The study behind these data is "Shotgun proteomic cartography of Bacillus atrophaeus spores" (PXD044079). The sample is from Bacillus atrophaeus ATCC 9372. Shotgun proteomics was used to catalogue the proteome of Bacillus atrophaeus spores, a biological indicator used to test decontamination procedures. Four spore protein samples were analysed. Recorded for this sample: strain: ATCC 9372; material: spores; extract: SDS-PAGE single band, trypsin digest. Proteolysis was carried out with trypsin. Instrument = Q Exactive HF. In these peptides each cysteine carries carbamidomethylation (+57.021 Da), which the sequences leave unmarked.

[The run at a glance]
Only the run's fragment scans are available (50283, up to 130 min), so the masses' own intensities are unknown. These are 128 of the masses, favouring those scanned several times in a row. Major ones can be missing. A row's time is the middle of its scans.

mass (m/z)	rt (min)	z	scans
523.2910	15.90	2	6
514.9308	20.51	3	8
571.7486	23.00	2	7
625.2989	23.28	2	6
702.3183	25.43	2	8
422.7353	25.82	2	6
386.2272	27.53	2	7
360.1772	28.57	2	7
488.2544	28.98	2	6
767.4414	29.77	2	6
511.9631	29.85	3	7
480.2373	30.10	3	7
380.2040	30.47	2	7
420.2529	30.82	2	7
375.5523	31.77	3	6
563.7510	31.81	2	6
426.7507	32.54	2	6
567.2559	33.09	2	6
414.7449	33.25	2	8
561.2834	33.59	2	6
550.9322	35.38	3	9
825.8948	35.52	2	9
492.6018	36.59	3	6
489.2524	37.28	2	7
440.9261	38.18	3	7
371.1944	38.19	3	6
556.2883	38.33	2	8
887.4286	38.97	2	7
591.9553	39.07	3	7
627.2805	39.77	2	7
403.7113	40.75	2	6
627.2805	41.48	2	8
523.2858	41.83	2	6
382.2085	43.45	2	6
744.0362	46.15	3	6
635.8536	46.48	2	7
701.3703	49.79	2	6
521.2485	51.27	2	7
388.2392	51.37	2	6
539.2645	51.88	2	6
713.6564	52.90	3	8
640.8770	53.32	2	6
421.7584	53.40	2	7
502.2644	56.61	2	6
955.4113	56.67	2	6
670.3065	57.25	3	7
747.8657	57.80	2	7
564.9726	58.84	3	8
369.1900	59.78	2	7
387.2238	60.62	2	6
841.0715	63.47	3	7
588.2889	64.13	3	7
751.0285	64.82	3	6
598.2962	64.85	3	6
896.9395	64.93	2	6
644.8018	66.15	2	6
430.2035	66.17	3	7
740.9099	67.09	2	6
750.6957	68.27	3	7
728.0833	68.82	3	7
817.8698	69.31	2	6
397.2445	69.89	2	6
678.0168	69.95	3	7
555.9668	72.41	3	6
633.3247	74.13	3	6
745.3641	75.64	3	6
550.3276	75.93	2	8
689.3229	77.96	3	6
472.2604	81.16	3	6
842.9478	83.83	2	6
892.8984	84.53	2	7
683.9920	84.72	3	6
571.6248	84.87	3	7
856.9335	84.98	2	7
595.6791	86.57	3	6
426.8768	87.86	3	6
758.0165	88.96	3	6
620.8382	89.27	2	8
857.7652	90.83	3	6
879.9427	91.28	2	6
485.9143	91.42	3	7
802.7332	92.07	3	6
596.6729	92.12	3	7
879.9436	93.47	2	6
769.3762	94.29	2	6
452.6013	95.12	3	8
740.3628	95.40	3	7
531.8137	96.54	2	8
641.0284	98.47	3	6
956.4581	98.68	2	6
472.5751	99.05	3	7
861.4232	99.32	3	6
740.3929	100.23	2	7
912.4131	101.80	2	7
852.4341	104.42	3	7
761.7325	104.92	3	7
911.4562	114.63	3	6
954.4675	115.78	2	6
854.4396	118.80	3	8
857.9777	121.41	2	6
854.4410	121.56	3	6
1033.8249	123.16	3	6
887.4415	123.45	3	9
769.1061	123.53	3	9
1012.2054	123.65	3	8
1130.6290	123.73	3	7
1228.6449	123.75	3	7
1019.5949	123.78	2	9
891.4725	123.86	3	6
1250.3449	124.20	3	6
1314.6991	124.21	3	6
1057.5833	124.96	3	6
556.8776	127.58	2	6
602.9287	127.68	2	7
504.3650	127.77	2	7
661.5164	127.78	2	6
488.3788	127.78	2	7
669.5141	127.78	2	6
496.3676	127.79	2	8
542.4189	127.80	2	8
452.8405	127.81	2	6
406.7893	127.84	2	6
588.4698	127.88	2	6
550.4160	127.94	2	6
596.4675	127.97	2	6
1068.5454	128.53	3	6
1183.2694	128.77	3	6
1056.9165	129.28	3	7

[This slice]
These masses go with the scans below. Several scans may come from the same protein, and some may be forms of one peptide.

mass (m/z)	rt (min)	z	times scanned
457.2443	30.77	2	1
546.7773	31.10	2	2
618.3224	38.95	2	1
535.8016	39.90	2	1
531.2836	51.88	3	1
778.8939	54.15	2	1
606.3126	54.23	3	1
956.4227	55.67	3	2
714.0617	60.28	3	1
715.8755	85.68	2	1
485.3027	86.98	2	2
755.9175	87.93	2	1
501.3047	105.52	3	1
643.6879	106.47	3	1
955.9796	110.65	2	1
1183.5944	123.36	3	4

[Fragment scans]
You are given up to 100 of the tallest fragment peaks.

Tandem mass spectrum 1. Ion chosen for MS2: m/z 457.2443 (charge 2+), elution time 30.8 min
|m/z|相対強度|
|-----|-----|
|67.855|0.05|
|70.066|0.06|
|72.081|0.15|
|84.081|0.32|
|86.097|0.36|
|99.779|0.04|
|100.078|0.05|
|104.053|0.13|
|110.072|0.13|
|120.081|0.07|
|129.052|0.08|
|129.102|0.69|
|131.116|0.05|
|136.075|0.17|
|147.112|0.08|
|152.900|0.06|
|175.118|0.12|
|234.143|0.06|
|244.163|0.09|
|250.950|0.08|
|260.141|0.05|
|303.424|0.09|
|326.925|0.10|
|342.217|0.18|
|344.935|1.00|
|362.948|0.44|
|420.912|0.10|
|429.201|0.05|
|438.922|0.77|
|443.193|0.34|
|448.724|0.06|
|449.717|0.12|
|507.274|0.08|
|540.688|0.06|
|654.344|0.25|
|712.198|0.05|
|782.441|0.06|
Top candidate: MKFSVSSK
P(correct): 90%
From: NAD kinase (ppnK, A0ABM5LUX6)
Fragment matches: 129.102: y1-H2O+; 84.081: immonium K-NH3; 654.344: y6+; 72.081: immonium V; 104.053: immonium M; 147.112: y1+; 507.274: y5+; 120.081: immonium F; 782.441: y7+; 448.724: prec-NH3++; 234.143: y2+; 260.141: b2+

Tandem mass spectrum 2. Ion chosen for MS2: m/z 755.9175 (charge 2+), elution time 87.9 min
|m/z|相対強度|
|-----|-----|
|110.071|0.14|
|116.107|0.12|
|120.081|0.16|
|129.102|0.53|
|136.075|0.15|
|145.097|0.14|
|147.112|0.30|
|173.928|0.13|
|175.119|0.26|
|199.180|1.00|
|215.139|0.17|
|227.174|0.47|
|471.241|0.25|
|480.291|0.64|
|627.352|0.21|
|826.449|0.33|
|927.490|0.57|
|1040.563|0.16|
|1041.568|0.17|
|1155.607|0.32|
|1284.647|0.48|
Top candidate: IIEDITAQFPHVK
P(correct): 99%
From: RNA methyltransferase (BATR1942_00900, A0ABM5LTN3)
Fragment matches: 199.180: a2+; 480.291: y4+; 927.490: y8+; 129.102: y1-H2O+; 1284.647: y11+; 227.174: b2+; 826.449: y7+; 1155.607: y10+; 147.112: y1+; 471.241: b4+; 627.352: y5+; 215.139: internal IT; 1041.568: y9+ isotope; 1040.563: y9+; 120.081: immonium F; 110.071: immonium H

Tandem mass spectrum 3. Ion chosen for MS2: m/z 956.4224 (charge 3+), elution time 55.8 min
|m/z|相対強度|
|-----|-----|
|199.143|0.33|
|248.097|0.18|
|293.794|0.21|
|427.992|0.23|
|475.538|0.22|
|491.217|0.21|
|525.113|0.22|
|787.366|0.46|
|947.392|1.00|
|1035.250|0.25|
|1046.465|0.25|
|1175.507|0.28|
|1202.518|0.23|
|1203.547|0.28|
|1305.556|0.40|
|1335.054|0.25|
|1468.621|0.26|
Top candidate: VVSGYTGGHTENPTYEEVCSETTGHR
P(correct): 60%
From: Peptide methionine sulfoxide reductase MsrA (msrA, A0ABM5LXQ4), if the peptide is right
Fragment matches: 947.392: y8+; 787.366: y7+; 199.143: b2+; 1175.507: y10+; 1046.465: y9+; 1335.054: y24++

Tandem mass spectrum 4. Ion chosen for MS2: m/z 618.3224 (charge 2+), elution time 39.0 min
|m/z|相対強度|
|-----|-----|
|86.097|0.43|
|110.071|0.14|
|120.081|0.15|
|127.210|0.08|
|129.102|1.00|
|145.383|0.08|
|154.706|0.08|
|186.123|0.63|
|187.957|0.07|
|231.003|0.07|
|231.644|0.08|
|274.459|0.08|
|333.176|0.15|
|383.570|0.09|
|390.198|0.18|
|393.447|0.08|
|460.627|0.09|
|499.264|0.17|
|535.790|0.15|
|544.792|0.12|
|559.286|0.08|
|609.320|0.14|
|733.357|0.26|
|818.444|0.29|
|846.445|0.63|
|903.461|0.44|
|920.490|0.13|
Top candidate: RVQDSFIGKGE
P(correct): 99%
From: NAD kinase (ppnK, A0ABM5LUX6)
Fragment matches: 846.445: b7+; 186.123: internal GK; 903.461: b8+; 86.097: immonium L/I; 818.444: a7+; 733.357: b6+; 390.198: y4+; 499.264: b4+; 535.790: b10-H2O++; 120.081: immonium F; 333.176: y3+; 609.320: prec-H2O++; 544.792: b10++

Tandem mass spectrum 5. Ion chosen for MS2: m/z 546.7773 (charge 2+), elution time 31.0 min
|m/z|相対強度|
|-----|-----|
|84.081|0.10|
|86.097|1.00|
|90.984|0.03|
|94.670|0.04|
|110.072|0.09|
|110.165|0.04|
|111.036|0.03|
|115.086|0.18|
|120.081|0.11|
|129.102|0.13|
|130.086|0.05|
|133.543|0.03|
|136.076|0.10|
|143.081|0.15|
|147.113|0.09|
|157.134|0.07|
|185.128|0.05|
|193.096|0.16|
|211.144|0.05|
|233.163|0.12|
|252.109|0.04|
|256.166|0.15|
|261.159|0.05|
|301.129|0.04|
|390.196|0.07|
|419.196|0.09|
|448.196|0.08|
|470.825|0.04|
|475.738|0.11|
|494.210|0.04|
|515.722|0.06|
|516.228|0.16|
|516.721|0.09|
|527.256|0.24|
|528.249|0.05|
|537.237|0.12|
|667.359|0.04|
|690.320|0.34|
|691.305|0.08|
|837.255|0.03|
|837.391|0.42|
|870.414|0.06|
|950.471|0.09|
Top candidate: AAIFYHNEK
P(correct): 99%
From: Peptide methionine sulfoxide reductase MsrA (msrA, A0ABM5LXQ4)
Fragment matches: 86.097: immonium L/I; 837.391: y6+; 690.320: y5+; 527.256: y4+; 115.086: a2+; 256.166: b3+; 143.081: b2+; 129.102: y1-H2O+; 233.163: internal IF-CO; 475.738: y7++; 120.081: immonium F; 84.081: immonium K-NH3; 136.076: immonium Y; 950.471: y7+; 147.113: y1+; 110.072: immonium H; 419.196: y6++; 448.196: internal FYH; 157.134: internal AI-CO; 390.196: y3+; 185.128: internal AI; 130.086: y1-NH3+; 261.159: internal IF; 301.129: internal YH; 252.109: internal HN

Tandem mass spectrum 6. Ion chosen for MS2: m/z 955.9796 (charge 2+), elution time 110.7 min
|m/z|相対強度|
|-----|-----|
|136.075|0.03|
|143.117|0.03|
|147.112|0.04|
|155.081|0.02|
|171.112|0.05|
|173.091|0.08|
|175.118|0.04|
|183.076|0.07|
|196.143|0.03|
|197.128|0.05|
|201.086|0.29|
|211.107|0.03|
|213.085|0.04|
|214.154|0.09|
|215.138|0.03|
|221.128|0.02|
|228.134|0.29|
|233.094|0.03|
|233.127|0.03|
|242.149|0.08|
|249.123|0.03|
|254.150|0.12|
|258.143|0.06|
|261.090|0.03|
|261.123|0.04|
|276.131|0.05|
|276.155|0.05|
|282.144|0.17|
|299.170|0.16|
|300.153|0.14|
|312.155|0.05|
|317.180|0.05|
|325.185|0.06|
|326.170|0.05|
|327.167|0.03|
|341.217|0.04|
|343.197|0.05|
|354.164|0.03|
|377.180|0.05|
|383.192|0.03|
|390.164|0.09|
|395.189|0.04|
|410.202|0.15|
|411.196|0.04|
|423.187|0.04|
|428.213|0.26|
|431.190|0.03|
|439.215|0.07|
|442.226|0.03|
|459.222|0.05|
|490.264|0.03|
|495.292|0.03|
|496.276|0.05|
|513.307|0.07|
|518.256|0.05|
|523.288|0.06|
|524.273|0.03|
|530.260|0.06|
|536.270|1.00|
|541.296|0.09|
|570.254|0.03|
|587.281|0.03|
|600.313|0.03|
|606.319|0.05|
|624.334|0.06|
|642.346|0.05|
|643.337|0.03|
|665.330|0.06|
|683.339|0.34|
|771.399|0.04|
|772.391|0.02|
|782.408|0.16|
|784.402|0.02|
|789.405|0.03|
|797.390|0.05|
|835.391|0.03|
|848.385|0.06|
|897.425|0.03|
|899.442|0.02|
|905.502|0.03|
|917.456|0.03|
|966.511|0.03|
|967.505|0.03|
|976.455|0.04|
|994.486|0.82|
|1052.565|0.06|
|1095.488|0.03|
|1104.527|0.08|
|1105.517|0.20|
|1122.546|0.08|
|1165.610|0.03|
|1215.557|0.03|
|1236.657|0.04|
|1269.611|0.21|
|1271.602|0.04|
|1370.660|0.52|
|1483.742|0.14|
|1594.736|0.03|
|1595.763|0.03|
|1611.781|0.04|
Top candidate: EAVQITFQPDVFPYEK
P(correct): 99%
From: Peptide methionine sulfoxide reductase MsrA (msrA, A0ABM5LXQ4)
Fragment matches: 536.270: y4+; 994.486: y8+; 1370.660: y11+; 683.339: y5+; 201.086: b2+; 228.134: internal VQ; 428.213: b4+; 1269.611: y10+; 1105.517: y9-NH3+; 282.144: b3-H2O+; 782.408: y6+; 299.170: internal AVQ; 410.202: b4-H2O+; 1483.742: y12+; 300.153: b3+; 541.296: b5+; 390.164: internal PYE; 214.154: internal QI-CO; 1104.527: y9-H2O+; 173.091: a2+; 1122.546: y9+; 242.149: internal QI; 439.215: y3+; 183.076: b2-H2O+; 523.288: b5-H2O+; 258.143: y2-H2O+; 624.334: b6-H2O+; 665.330: y5-H2O+; 325.185: internal QIT-H2O; 312.155: internal PDV; 276.155: y2+; 377.180: internal TFQ; 642.346: b6+; 197.128: internal IT-H2O; 459.222: internal PDVF; 171.112: internal AV; 276.131: internal FQ; 343.197: internal QIT; 518.256: y4-H2O+; 797.390: y13-H2O++; 147.112: y1+; 261.123: internal PY; 771.399: b7-H2O+; 213.085: internal PD; 341.217: internal VQI; 1611.781: y13+; 136.075: immonium Y; 215.138: internal IT; 897.425: y7+; 233.127: internal PY-CO; 249.123: internal TF; 490.264: internal QITF; 143.117: internal AV-CO; 789.405: b7+; 524.273: b5-NH3+; 221.128: internal TF-CO; 772.391: b7-NH3+

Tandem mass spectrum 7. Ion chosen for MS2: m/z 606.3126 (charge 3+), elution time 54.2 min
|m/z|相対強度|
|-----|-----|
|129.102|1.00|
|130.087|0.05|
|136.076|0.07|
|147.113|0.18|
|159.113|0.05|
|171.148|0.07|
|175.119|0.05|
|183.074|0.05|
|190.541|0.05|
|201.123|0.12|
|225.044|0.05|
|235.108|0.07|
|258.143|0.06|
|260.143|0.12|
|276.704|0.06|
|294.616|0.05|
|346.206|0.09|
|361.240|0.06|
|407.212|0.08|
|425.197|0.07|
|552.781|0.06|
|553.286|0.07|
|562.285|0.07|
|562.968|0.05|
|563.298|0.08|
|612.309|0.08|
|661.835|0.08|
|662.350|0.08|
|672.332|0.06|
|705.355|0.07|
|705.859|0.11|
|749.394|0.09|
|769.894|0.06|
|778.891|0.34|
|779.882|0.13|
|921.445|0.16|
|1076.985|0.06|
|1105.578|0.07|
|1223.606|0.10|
Top candidate: MKFSVSSKGDSVSDTLK with an M+1 precursor
P(correct): 99%
From: NAD kinase (ppnK, A0ABM5LUX6)
Fragment matches: 129.102: y1-H2O+; 778.891: y15++; 147.113: y1+; 921.445: y9+; 260.143: b2+; 705.859: y14++ isotope; 1223.606: y12+; 749.394: y7+; 661.835: y13++; 407.212: b3+; 612.309: y12++; 563.298: y5+; 705.355: y14++; 361.240: y3+; 769.894: y15-H2O++; 130.087: y1-NH3+

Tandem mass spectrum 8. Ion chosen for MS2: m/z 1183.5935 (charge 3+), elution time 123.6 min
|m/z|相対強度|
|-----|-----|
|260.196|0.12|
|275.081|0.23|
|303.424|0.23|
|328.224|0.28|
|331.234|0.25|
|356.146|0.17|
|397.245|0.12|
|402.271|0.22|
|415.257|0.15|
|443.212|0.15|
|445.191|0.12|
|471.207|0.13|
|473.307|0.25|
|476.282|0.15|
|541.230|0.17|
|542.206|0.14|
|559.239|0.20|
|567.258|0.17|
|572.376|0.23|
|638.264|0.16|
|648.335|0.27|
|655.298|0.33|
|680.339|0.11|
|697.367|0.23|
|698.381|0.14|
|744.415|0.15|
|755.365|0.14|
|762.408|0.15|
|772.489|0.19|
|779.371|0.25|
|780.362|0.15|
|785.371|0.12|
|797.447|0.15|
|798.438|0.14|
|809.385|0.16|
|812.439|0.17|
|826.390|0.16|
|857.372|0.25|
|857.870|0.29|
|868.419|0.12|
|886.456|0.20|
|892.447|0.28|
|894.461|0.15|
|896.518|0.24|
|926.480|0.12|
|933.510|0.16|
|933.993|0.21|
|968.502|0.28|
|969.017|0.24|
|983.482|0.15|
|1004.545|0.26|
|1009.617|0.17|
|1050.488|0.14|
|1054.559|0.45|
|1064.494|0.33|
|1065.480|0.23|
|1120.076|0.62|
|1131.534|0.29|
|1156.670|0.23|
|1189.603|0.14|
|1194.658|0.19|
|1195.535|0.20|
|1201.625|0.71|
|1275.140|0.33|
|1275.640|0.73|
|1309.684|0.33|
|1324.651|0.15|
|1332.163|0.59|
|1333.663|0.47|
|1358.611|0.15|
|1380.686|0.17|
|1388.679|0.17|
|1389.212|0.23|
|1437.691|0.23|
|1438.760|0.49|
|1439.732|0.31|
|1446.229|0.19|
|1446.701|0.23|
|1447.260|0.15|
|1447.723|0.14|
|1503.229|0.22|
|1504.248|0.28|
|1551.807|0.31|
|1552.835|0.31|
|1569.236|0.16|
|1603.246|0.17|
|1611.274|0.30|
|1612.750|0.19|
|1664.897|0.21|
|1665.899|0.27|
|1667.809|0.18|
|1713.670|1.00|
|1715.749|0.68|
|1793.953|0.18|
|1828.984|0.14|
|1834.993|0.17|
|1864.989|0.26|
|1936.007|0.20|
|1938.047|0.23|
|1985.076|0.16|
Top candidate: no peptide assigned
Part of the spectrum fits: TIISENNLNFYMTAAAELLEDHDAVTVVAAAIK [z=3] - 260.196: y2+; 328.224: b3+; 331.234: y3+; 402.271: y4+; 415.257: b4+; 473.307: y5+; 572.376: y6+; 772.489: y8+; 1438.760: y14+; 1793.953: y17+

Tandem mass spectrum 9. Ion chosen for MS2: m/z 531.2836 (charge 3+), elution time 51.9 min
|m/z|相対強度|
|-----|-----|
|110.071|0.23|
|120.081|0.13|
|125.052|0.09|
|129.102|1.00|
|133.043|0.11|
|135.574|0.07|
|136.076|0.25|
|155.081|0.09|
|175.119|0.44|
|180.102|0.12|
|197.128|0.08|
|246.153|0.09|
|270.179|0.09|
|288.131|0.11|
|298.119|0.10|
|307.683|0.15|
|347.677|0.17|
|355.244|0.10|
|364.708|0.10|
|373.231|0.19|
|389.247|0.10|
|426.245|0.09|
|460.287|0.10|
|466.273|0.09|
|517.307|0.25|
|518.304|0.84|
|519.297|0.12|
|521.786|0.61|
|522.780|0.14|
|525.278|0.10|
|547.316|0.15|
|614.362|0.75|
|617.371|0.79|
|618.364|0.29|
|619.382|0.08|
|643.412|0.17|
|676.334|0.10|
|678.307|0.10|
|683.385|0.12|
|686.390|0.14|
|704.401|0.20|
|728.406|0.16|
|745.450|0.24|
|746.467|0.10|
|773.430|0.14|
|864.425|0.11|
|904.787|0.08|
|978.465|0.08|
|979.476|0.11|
Top candidate: RVVYVSCNPGTLAR
P(correct): 99%
From: RNA methyltransferase (BATR1942_00900, A0ABM5LTN3)
Fragment matches: 518.304: b4+; 617.371: b5+; 614.362: y6+; 175.119: y1+; 517.307: y5+; 136.076: immonium Y; 704.401: b6+; 728.406: y7+; 307.683: y6++; 686.390: b6-H2O+; 120.081: b2-NH3++; 133.043: immonium C(cam); 864.425: b7+; 525.278: prec-H2O+++; 355.244: b3+; 460.287: y4+; 364.708: y7++; 246.153: y2+; 155.081: internal PG; 978.465: b8+

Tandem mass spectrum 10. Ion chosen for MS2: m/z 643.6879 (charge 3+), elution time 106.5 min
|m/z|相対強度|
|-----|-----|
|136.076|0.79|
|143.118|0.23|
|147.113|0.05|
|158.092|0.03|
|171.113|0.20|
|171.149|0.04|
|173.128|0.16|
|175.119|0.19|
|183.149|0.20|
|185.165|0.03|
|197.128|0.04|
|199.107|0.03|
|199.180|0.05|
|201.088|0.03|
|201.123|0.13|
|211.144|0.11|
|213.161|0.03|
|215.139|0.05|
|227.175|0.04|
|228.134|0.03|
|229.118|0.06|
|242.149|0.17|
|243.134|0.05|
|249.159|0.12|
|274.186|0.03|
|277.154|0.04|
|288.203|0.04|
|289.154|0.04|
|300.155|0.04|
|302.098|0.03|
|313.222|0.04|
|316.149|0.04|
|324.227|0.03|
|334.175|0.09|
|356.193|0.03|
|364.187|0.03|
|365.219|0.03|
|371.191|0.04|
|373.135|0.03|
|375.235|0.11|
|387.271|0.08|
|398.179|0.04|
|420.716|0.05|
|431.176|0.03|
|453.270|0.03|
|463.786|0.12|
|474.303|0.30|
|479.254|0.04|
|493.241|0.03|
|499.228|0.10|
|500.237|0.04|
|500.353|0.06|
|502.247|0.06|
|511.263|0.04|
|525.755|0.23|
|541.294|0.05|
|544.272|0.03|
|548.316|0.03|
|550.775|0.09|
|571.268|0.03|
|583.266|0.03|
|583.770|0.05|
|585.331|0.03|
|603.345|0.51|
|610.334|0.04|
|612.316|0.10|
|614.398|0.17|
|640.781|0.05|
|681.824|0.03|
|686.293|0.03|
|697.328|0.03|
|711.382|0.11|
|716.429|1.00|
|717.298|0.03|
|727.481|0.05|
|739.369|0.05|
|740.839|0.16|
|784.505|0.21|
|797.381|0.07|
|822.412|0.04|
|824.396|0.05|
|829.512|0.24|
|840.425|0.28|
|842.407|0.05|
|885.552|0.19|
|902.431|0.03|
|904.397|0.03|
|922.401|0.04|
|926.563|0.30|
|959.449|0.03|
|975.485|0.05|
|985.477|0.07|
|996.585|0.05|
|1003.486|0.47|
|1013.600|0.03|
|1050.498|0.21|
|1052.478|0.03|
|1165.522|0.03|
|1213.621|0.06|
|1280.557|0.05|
Top candidate: TPYHIVEYPILEVTVR
P(correct): 99%
From: NAD kinase (ppnK, A0ABM5LUX6)
Fragment matches: 716.429: y6+; 136.076: immonium Y; 603.345: y5+; 1003.486: b8+; 926.563: y8+; 474.303: y4+; 840.425: b7+; 829.512: y7+; 171.113: a2+; 183.149: internal PI-CO; 175.119: y1+; 173.128: internal VT-CO; 201.123: internal VT; 463.786: y8++; 211.144: internal PI; 375.235: y3+; 711.382: b6+; 612.316: b5+; 499.228: b4+; 550.775: b9++; 334.175: a3+; 985.477: b8-H2O+; 1213.621: b10+; 229.118: internal VE; 502.247: b8++; 243.134: internal LE; 215.139: internal LE-CO; 420.716: b7++; 975.485: a8+; 199.180: internal IL-CO; 227.175: internal IL; 398.179: internal PYH; 822.412: b7-H2O+; 511.263: internal PYHI; 610.334: internal PYHIV; 324.227: internal PIL; 453.270: internal PILE; 585.331: y5-H2O+; 158.092: y1-NH3+; 274.186: y2+; 199.107: b2+; 493.241: b8-H2O++; 356.193: b6++; 213.161: internal IV; 185.165: internal IV-CO
Further peaks fit a co-eluting peptide: VAAVEAEGDAQTGINIVLR [z=3] - 242.149: b3+; 288.203: y2+; 387.271: y3+; 500.353: y4+; 541.294: b6+; 614.398: y5+; 727.481: y6+; 784.505: y7+; 885.552: y8+

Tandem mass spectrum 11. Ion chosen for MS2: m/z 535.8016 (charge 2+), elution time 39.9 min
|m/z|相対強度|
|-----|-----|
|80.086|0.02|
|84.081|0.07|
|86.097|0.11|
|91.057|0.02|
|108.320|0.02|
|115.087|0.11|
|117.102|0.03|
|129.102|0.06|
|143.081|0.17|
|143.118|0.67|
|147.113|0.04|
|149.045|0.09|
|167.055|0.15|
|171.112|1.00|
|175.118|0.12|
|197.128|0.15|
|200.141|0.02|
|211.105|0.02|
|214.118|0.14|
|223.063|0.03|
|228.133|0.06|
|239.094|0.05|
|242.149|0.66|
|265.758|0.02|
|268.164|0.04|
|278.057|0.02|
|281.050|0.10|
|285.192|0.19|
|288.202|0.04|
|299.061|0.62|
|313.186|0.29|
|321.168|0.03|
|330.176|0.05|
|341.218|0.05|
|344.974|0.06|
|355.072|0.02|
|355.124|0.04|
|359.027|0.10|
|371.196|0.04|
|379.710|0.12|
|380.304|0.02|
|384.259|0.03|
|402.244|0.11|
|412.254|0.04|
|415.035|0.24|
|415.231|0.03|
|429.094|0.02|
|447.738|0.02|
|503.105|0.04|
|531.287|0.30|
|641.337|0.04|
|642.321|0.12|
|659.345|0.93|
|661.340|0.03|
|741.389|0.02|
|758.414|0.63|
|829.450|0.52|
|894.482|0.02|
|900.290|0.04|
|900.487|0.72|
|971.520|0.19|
Top candidate: VAAAVQENIR
P(correct): 99%
From: Asp23/Gls24 family envelope stress response protein (BATR1942_10480, A0ABN3ZDZ0)
Fragment matches: 171.112: b2+; 659.345: y5+; 900.487: y8+; 143.118: a2+; 242.149: b3+; 758.414: y6+; 829.450: y7+; 531.287: y4+; 313.186: b4+; 971.520: y9+; 285.192: a4+; 143.081: internal AA; 214.118: internal AAA; 379.710: y6++; 175.118: y1+; 642.321: y5-NH3+; 115.087: internal AA-CO; 402.244: y3+; 86.097: immonium L/I; 228.133: internal VQ; 330.176: y5++; 641.337: y5-H2O+; 412.254: b5+; 288.202: y2+; 371.196: y6-NH3++; 384.259: a5+; 321.168: y5-H2O++; 415.231: y7++; 741.389: y6-NH3+

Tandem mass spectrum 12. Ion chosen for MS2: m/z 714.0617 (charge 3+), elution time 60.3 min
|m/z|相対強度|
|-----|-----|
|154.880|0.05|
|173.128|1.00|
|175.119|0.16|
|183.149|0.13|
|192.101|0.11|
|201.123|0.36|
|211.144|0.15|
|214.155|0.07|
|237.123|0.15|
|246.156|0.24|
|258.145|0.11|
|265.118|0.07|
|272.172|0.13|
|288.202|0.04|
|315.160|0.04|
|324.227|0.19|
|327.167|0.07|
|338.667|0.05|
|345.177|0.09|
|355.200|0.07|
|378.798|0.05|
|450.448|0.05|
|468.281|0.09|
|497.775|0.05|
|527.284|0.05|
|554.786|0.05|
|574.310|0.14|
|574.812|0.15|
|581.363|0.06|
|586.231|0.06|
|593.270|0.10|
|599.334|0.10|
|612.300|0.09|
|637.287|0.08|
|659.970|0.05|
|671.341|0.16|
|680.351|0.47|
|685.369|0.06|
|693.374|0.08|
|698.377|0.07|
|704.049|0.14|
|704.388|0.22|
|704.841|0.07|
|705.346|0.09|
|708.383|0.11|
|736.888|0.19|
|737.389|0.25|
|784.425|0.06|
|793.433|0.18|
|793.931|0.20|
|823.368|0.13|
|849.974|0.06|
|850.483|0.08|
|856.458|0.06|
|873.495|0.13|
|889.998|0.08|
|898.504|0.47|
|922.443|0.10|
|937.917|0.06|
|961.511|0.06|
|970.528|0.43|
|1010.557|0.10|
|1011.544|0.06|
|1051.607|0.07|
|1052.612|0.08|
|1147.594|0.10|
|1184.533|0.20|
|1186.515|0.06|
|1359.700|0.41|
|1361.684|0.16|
Top candidate: TVGSPLLLPDHHTCVIKPR
P(correct): 99%
From: NAD kinase (ppnK, A0ABM5LUX6)
Fragment matches: 173.128: a2+; 898.504: y15++; 680.351: y11++; 970.528: y17++; 1359.700: y11+; 201.123: b2+; 737.389: y12++ isotope; 793.931: y13++ isotope; 736.888: y12++; 324.227: internal PLL; 793.433: y13++; 671.341: y11-H2O++; 175.119: y1+; 211.144: internal PL; 574.812: y9++ isotope; 574.310: y9++; 873.495: y7+; 183.149: internal PL-CO; 272.172: y2+; 258.145: b3+; 708.383: prec-NH3+++; 1010.557: y8+; 345.177: b4+; 850.483: y14++ isotope; 889.998: y15-NH3++; 355.200: internal GSPL; 327.167: b4-H2O+; 849.974: y14++; 1011.544: y18-NH3++; 784.425: y13-H2O++

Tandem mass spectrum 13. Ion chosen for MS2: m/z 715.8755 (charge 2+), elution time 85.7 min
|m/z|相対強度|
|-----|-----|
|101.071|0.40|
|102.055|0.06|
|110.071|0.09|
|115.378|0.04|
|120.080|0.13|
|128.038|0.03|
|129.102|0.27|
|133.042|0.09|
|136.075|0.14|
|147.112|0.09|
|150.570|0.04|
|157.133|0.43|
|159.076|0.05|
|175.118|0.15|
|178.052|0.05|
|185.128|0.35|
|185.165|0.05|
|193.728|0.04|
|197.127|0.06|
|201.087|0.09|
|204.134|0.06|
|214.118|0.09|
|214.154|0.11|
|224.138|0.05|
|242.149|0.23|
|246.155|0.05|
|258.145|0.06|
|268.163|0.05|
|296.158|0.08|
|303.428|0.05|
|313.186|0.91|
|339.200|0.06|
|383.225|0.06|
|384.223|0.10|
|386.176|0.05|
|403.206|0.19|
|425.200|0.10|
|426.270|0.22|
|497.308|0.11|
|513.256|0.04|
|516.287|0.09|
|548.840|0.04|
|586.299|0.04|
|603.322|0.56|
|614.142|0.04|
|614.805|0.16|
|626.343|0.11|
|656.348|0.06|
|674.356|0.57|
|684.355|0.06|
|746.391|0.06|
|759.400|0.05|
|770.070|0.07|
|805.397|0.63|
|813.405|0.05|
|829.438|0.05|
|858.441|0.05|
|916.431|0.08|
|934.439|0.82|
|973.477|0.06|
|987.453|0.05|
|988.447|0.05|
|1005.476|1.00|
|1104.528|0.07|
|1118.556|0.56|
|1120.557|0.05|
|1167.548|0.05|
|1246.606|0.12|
Top candidate: AIQLAEMASINNR
P(correct): 99%
From: NAD kinase (ppnK, A0ABM5LUX6)
Fragment matches: 1005.476: y9+; 313.186: b3+; 934.439: y8+; 805.397: y7+; 674.356: y6+; 1118.556: y10+; 603.322: y5+; 157.133: a2+; 101.071: immonium Q; 185.128: b2+; 242.149: internal IQ; 426.270: b4+; 403.206: y3+; 614.805: y11-H2O++; 175.118: y1+; 214.154: internal IQ-CO; 497.308: b5+; 626.343: b6+; 201.087: internal AE; 516.287: y4+; 296.158: b3-NH3+; 916.431: y8-H2O+; 656.348: y6-H2O+; 102.055: immonium E; 988.447: y9-NH3+; 386.176: y3-NH3+; 159.076: internal AS; 586.299: y5-NH3+

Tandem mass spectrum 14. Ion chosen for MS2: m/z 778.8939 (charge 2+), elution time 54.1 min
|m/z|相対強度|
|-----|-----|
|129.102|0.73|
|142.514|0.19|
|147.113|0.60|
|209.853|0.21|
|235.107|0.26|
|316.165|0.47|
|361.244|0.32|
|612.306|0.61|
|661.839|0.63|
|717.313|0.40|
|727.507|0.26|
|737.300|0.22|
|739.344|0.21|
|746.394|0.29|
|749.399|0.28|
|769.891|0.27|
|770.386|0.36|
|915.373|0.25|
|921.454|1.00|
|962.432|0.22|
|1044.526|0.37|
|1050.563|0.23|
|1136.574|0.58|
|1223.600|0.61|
Top candidate: FSVSSKGDSVSDTLK
P(correct): 99%
From: NAD kinase (ppnK, A0ABM5LUX6)
Fragment matches: 921.454: y9+; 129.102: y1-H2O+; 661.839: y13++; 1223.600: y12+; 612.306: y12++; 147.113: y1+; 1136.574: y11+; 316.165: b3-H2O+; 770.386: prec-NH3++; 361.244: y3+; 749.399: y7+; 769.891: prec-H2O++; 235.107: b2+

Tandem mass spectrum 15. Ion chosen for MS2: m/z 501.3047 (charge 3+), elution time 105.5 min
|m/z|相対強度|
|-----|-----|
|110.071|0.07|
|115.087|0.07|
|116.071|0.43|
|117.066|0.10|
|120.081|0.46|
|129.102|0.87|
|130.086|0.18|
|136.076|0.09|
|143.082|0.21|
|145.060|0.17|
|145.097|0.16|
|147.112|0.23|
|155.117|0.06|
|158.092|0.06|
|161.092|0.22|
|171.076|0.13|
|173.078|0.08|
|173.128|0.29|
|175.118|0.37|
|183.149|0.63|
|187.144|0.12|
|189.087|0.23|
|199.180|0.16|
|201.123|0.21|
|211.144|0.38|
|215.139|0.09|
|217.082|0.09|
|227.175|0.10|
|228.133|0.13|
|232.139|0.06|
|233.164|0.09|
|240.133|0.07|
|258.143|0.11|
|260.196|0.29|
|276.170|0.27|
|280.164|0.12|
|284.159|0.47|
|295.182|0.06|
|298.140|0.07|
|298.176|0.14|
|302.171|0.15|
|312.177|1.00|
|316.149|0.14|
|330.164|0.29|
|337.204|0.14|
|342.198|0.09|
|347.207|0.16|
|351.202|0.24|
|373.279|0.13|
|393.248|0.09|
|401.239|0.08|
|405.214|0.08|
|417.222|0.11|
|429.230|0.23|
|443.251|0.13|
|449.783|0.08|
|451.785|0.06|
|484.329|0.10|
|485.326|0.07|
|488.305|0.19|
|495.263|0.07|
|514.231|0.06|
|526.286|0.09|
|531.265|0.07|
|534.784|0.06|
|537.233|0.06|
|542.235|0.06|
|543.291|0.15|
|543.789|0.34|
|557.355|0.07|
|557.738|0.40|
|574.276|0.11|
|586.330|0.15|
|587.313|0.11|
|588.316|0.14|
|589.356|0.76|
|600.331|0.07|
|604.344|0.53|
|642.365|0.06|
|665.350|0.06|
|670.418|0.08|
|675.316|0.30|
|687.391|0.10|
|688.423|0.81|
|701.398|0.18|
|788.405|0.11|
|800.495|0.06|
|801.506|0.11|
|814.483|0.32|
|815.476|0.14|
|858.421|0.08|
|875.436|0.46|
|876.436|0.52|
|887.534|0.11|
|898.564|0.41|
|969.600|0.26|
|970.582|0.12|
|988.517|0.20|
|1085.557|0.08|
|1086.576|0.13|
Top candidate: SGIFKAPIVTDILK
P(correct): 99%
From: Peptide methionine sulfoxide reductase MsrA (msrA, A0ABM5LXQ4)
Fragment matches: 129.102: y1-H2O+; 688.423: y6+; 589.356: y5+; 604.344: b6+; 120.081: immonium F; 898.564: y8+; 814.483: b8+; 260.196: y2+; 330.164: internal TDI; 969.600: y9+; 351.202: b7++; 147.112: y1+; 488.305: y4+; 701.398: b7+; 130.086: y1-NH3+; 145.060: b2+; 347.207: internal FKA; 586.330: b6-H2O+; 316.149: internal VTD; 443.251: internal TDIL; 373.279: y3+; 187.144: y3++; 258.143: b3+; 801.506: y7+; 587.313: b6-NH3+; 117.066: a2+; 342.198: b7-H2O++; 526.286: internal PIVTD; 670.418: y6-H2O+; 405.214: b4+; 449.783: y8++; 298.140: internal VTD-H2O; 240.133: b3-H2O+; 295.182: y5++
Further peaks fit a co-eluting peptide: STILPLSLTFDHR [z=3] - 175.118: y1+; 189.087: b2+; 302.171: b3+; 312.177: y2+; 574.276: y4+; 675.316: y5+; 788.405: y6+; 875.436: y7+; 988.517: y8+

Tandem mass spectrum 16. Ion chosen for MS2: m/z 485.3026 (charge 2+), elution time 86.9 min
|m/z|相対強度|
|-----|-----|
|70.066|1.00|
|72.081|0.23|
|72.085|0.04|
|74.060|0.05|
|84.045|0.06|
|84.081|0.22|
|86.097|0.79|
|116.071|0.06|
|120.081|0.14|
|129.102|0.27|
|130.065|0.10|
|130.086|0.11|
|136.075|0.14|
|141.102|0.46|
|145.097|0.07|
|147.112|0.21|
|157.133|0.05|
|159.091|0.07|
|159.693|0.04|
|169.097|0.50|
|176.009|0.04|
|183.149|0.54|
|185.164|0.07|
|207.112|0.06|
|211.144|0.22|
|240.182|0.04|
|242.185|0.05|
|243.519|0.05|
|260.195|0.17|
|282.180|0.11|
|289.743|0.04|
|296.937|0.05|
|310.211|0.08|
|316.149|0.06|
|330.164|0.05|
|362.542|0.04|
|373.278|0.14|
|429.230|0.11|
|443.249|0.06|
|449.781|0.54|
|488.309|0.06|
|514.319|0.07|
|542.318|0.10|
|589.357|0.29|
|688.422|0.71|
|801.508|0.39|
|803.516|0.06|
Relative to scan 15, this peptide measures about 532.30 Da lighter. Recurring here: scan 15's y1+, y2+, y3+, y4+, y5+, y6+, y7+ and y8++. Moved by the same mass: that scan's b7+ to 169.097 (b2+ here), b8+ to 282.180 (b3+ here).
Top candidate: APIVTDILK
P(correct): 99%
From: Peptide methionine sulfoxide reductase MsrA (msrA, A0ABM5LXQ4)
Fragment matches: 70.066: immonium P; 86.097: immonium L/I; 688.422: y6+; 183.149: internal PI-CO; 449.781: y8++; 169.097: b2+; 141.102: a2+; 801.508: y7+; 589.357: y5+; 129.102: y1-H2O+; 72.081: immonium V; 84.081: immonium K-NH3; 211.144: internal PI; 147.112: y1+; 260.195: y2+; 373.278: y3+; 282.180: b3+; 429.230: internal IVTD; 130.086: y1-NH3+; 310.211: internal PIV; 488.309: y4+; 443.249: internal TDIL; 316.149: internal VTD; 330.164: internal TDI; 74.060: immonium T; 242.185: y2-H2O+

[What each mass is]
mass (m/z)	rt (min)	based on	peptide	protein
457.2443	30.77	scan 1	MKFSVSSK	ppnK
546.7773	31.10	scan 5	AAIFYHNEK	msrA
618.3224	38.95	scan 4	RVQDSFIGKGE	ppnK
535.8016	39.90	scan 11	VAAAVQENIR	Asp23/Gls24 family envelope stress response protein (A0ABN3ZDZ0)
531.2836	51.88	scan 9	RVVYVSCNPGTLAR	RNA methyltransferase (A0ABM5LTN3)
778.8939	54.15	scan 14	FSVSSKGDSVSDTLK	ppnK
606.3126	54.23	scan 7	MKFSVSSKGDSVSDTLK with an M+1 precursor	ppnK
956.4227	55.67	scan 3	VVSGYTGGHTENPTYEEVCSETTGHR (uncertain)	msrA, if the peptide is right
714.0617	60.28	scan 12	TVGSPLLLPDHHTCVIKPR	ppnK
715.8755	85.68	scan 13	AIQLAEMASINNR	ppnK
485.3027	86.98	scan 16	APIVTDILK	msrA
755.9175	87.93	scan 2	IIEDITAQFPHVK	RNA methyltransferase (A0ABM5LTN3)
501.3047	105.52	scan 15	SGIFKAPIVTDILK	msrA
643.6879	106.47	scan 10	TPYHIVEYPILEVTVR	ppnK
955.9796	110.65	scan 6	EAVQITFQPDVFPYEK	msrA
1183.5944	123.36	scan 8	unassigned	-

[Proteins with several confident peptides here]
- Scans 1, 4, 7, 10, 12, 13 and 14: 7 peptides of NAD kinase (ppnK, A0ABM5LUX6). These scans cover residues 1-17, 93-108, 178-190, 194-212 and 256-266 of its 266 residues.
- Scans 2 and 9: 2 peptides of RNA methyltransferase (BATR1942_00900, A0ABM5LTN3). These scans cover residues 232-244 and 409-422 of its 460 residues.
- Scans 5, 6, 15 and 16: 4 peptides of Peptide methionine sulfoxide reductase MsrA (msrA, A0ABM5LXQ4). These scans cover residues 57-72, 99-107 and 122-135 of its 177 residues. Scan 3 may belong here too.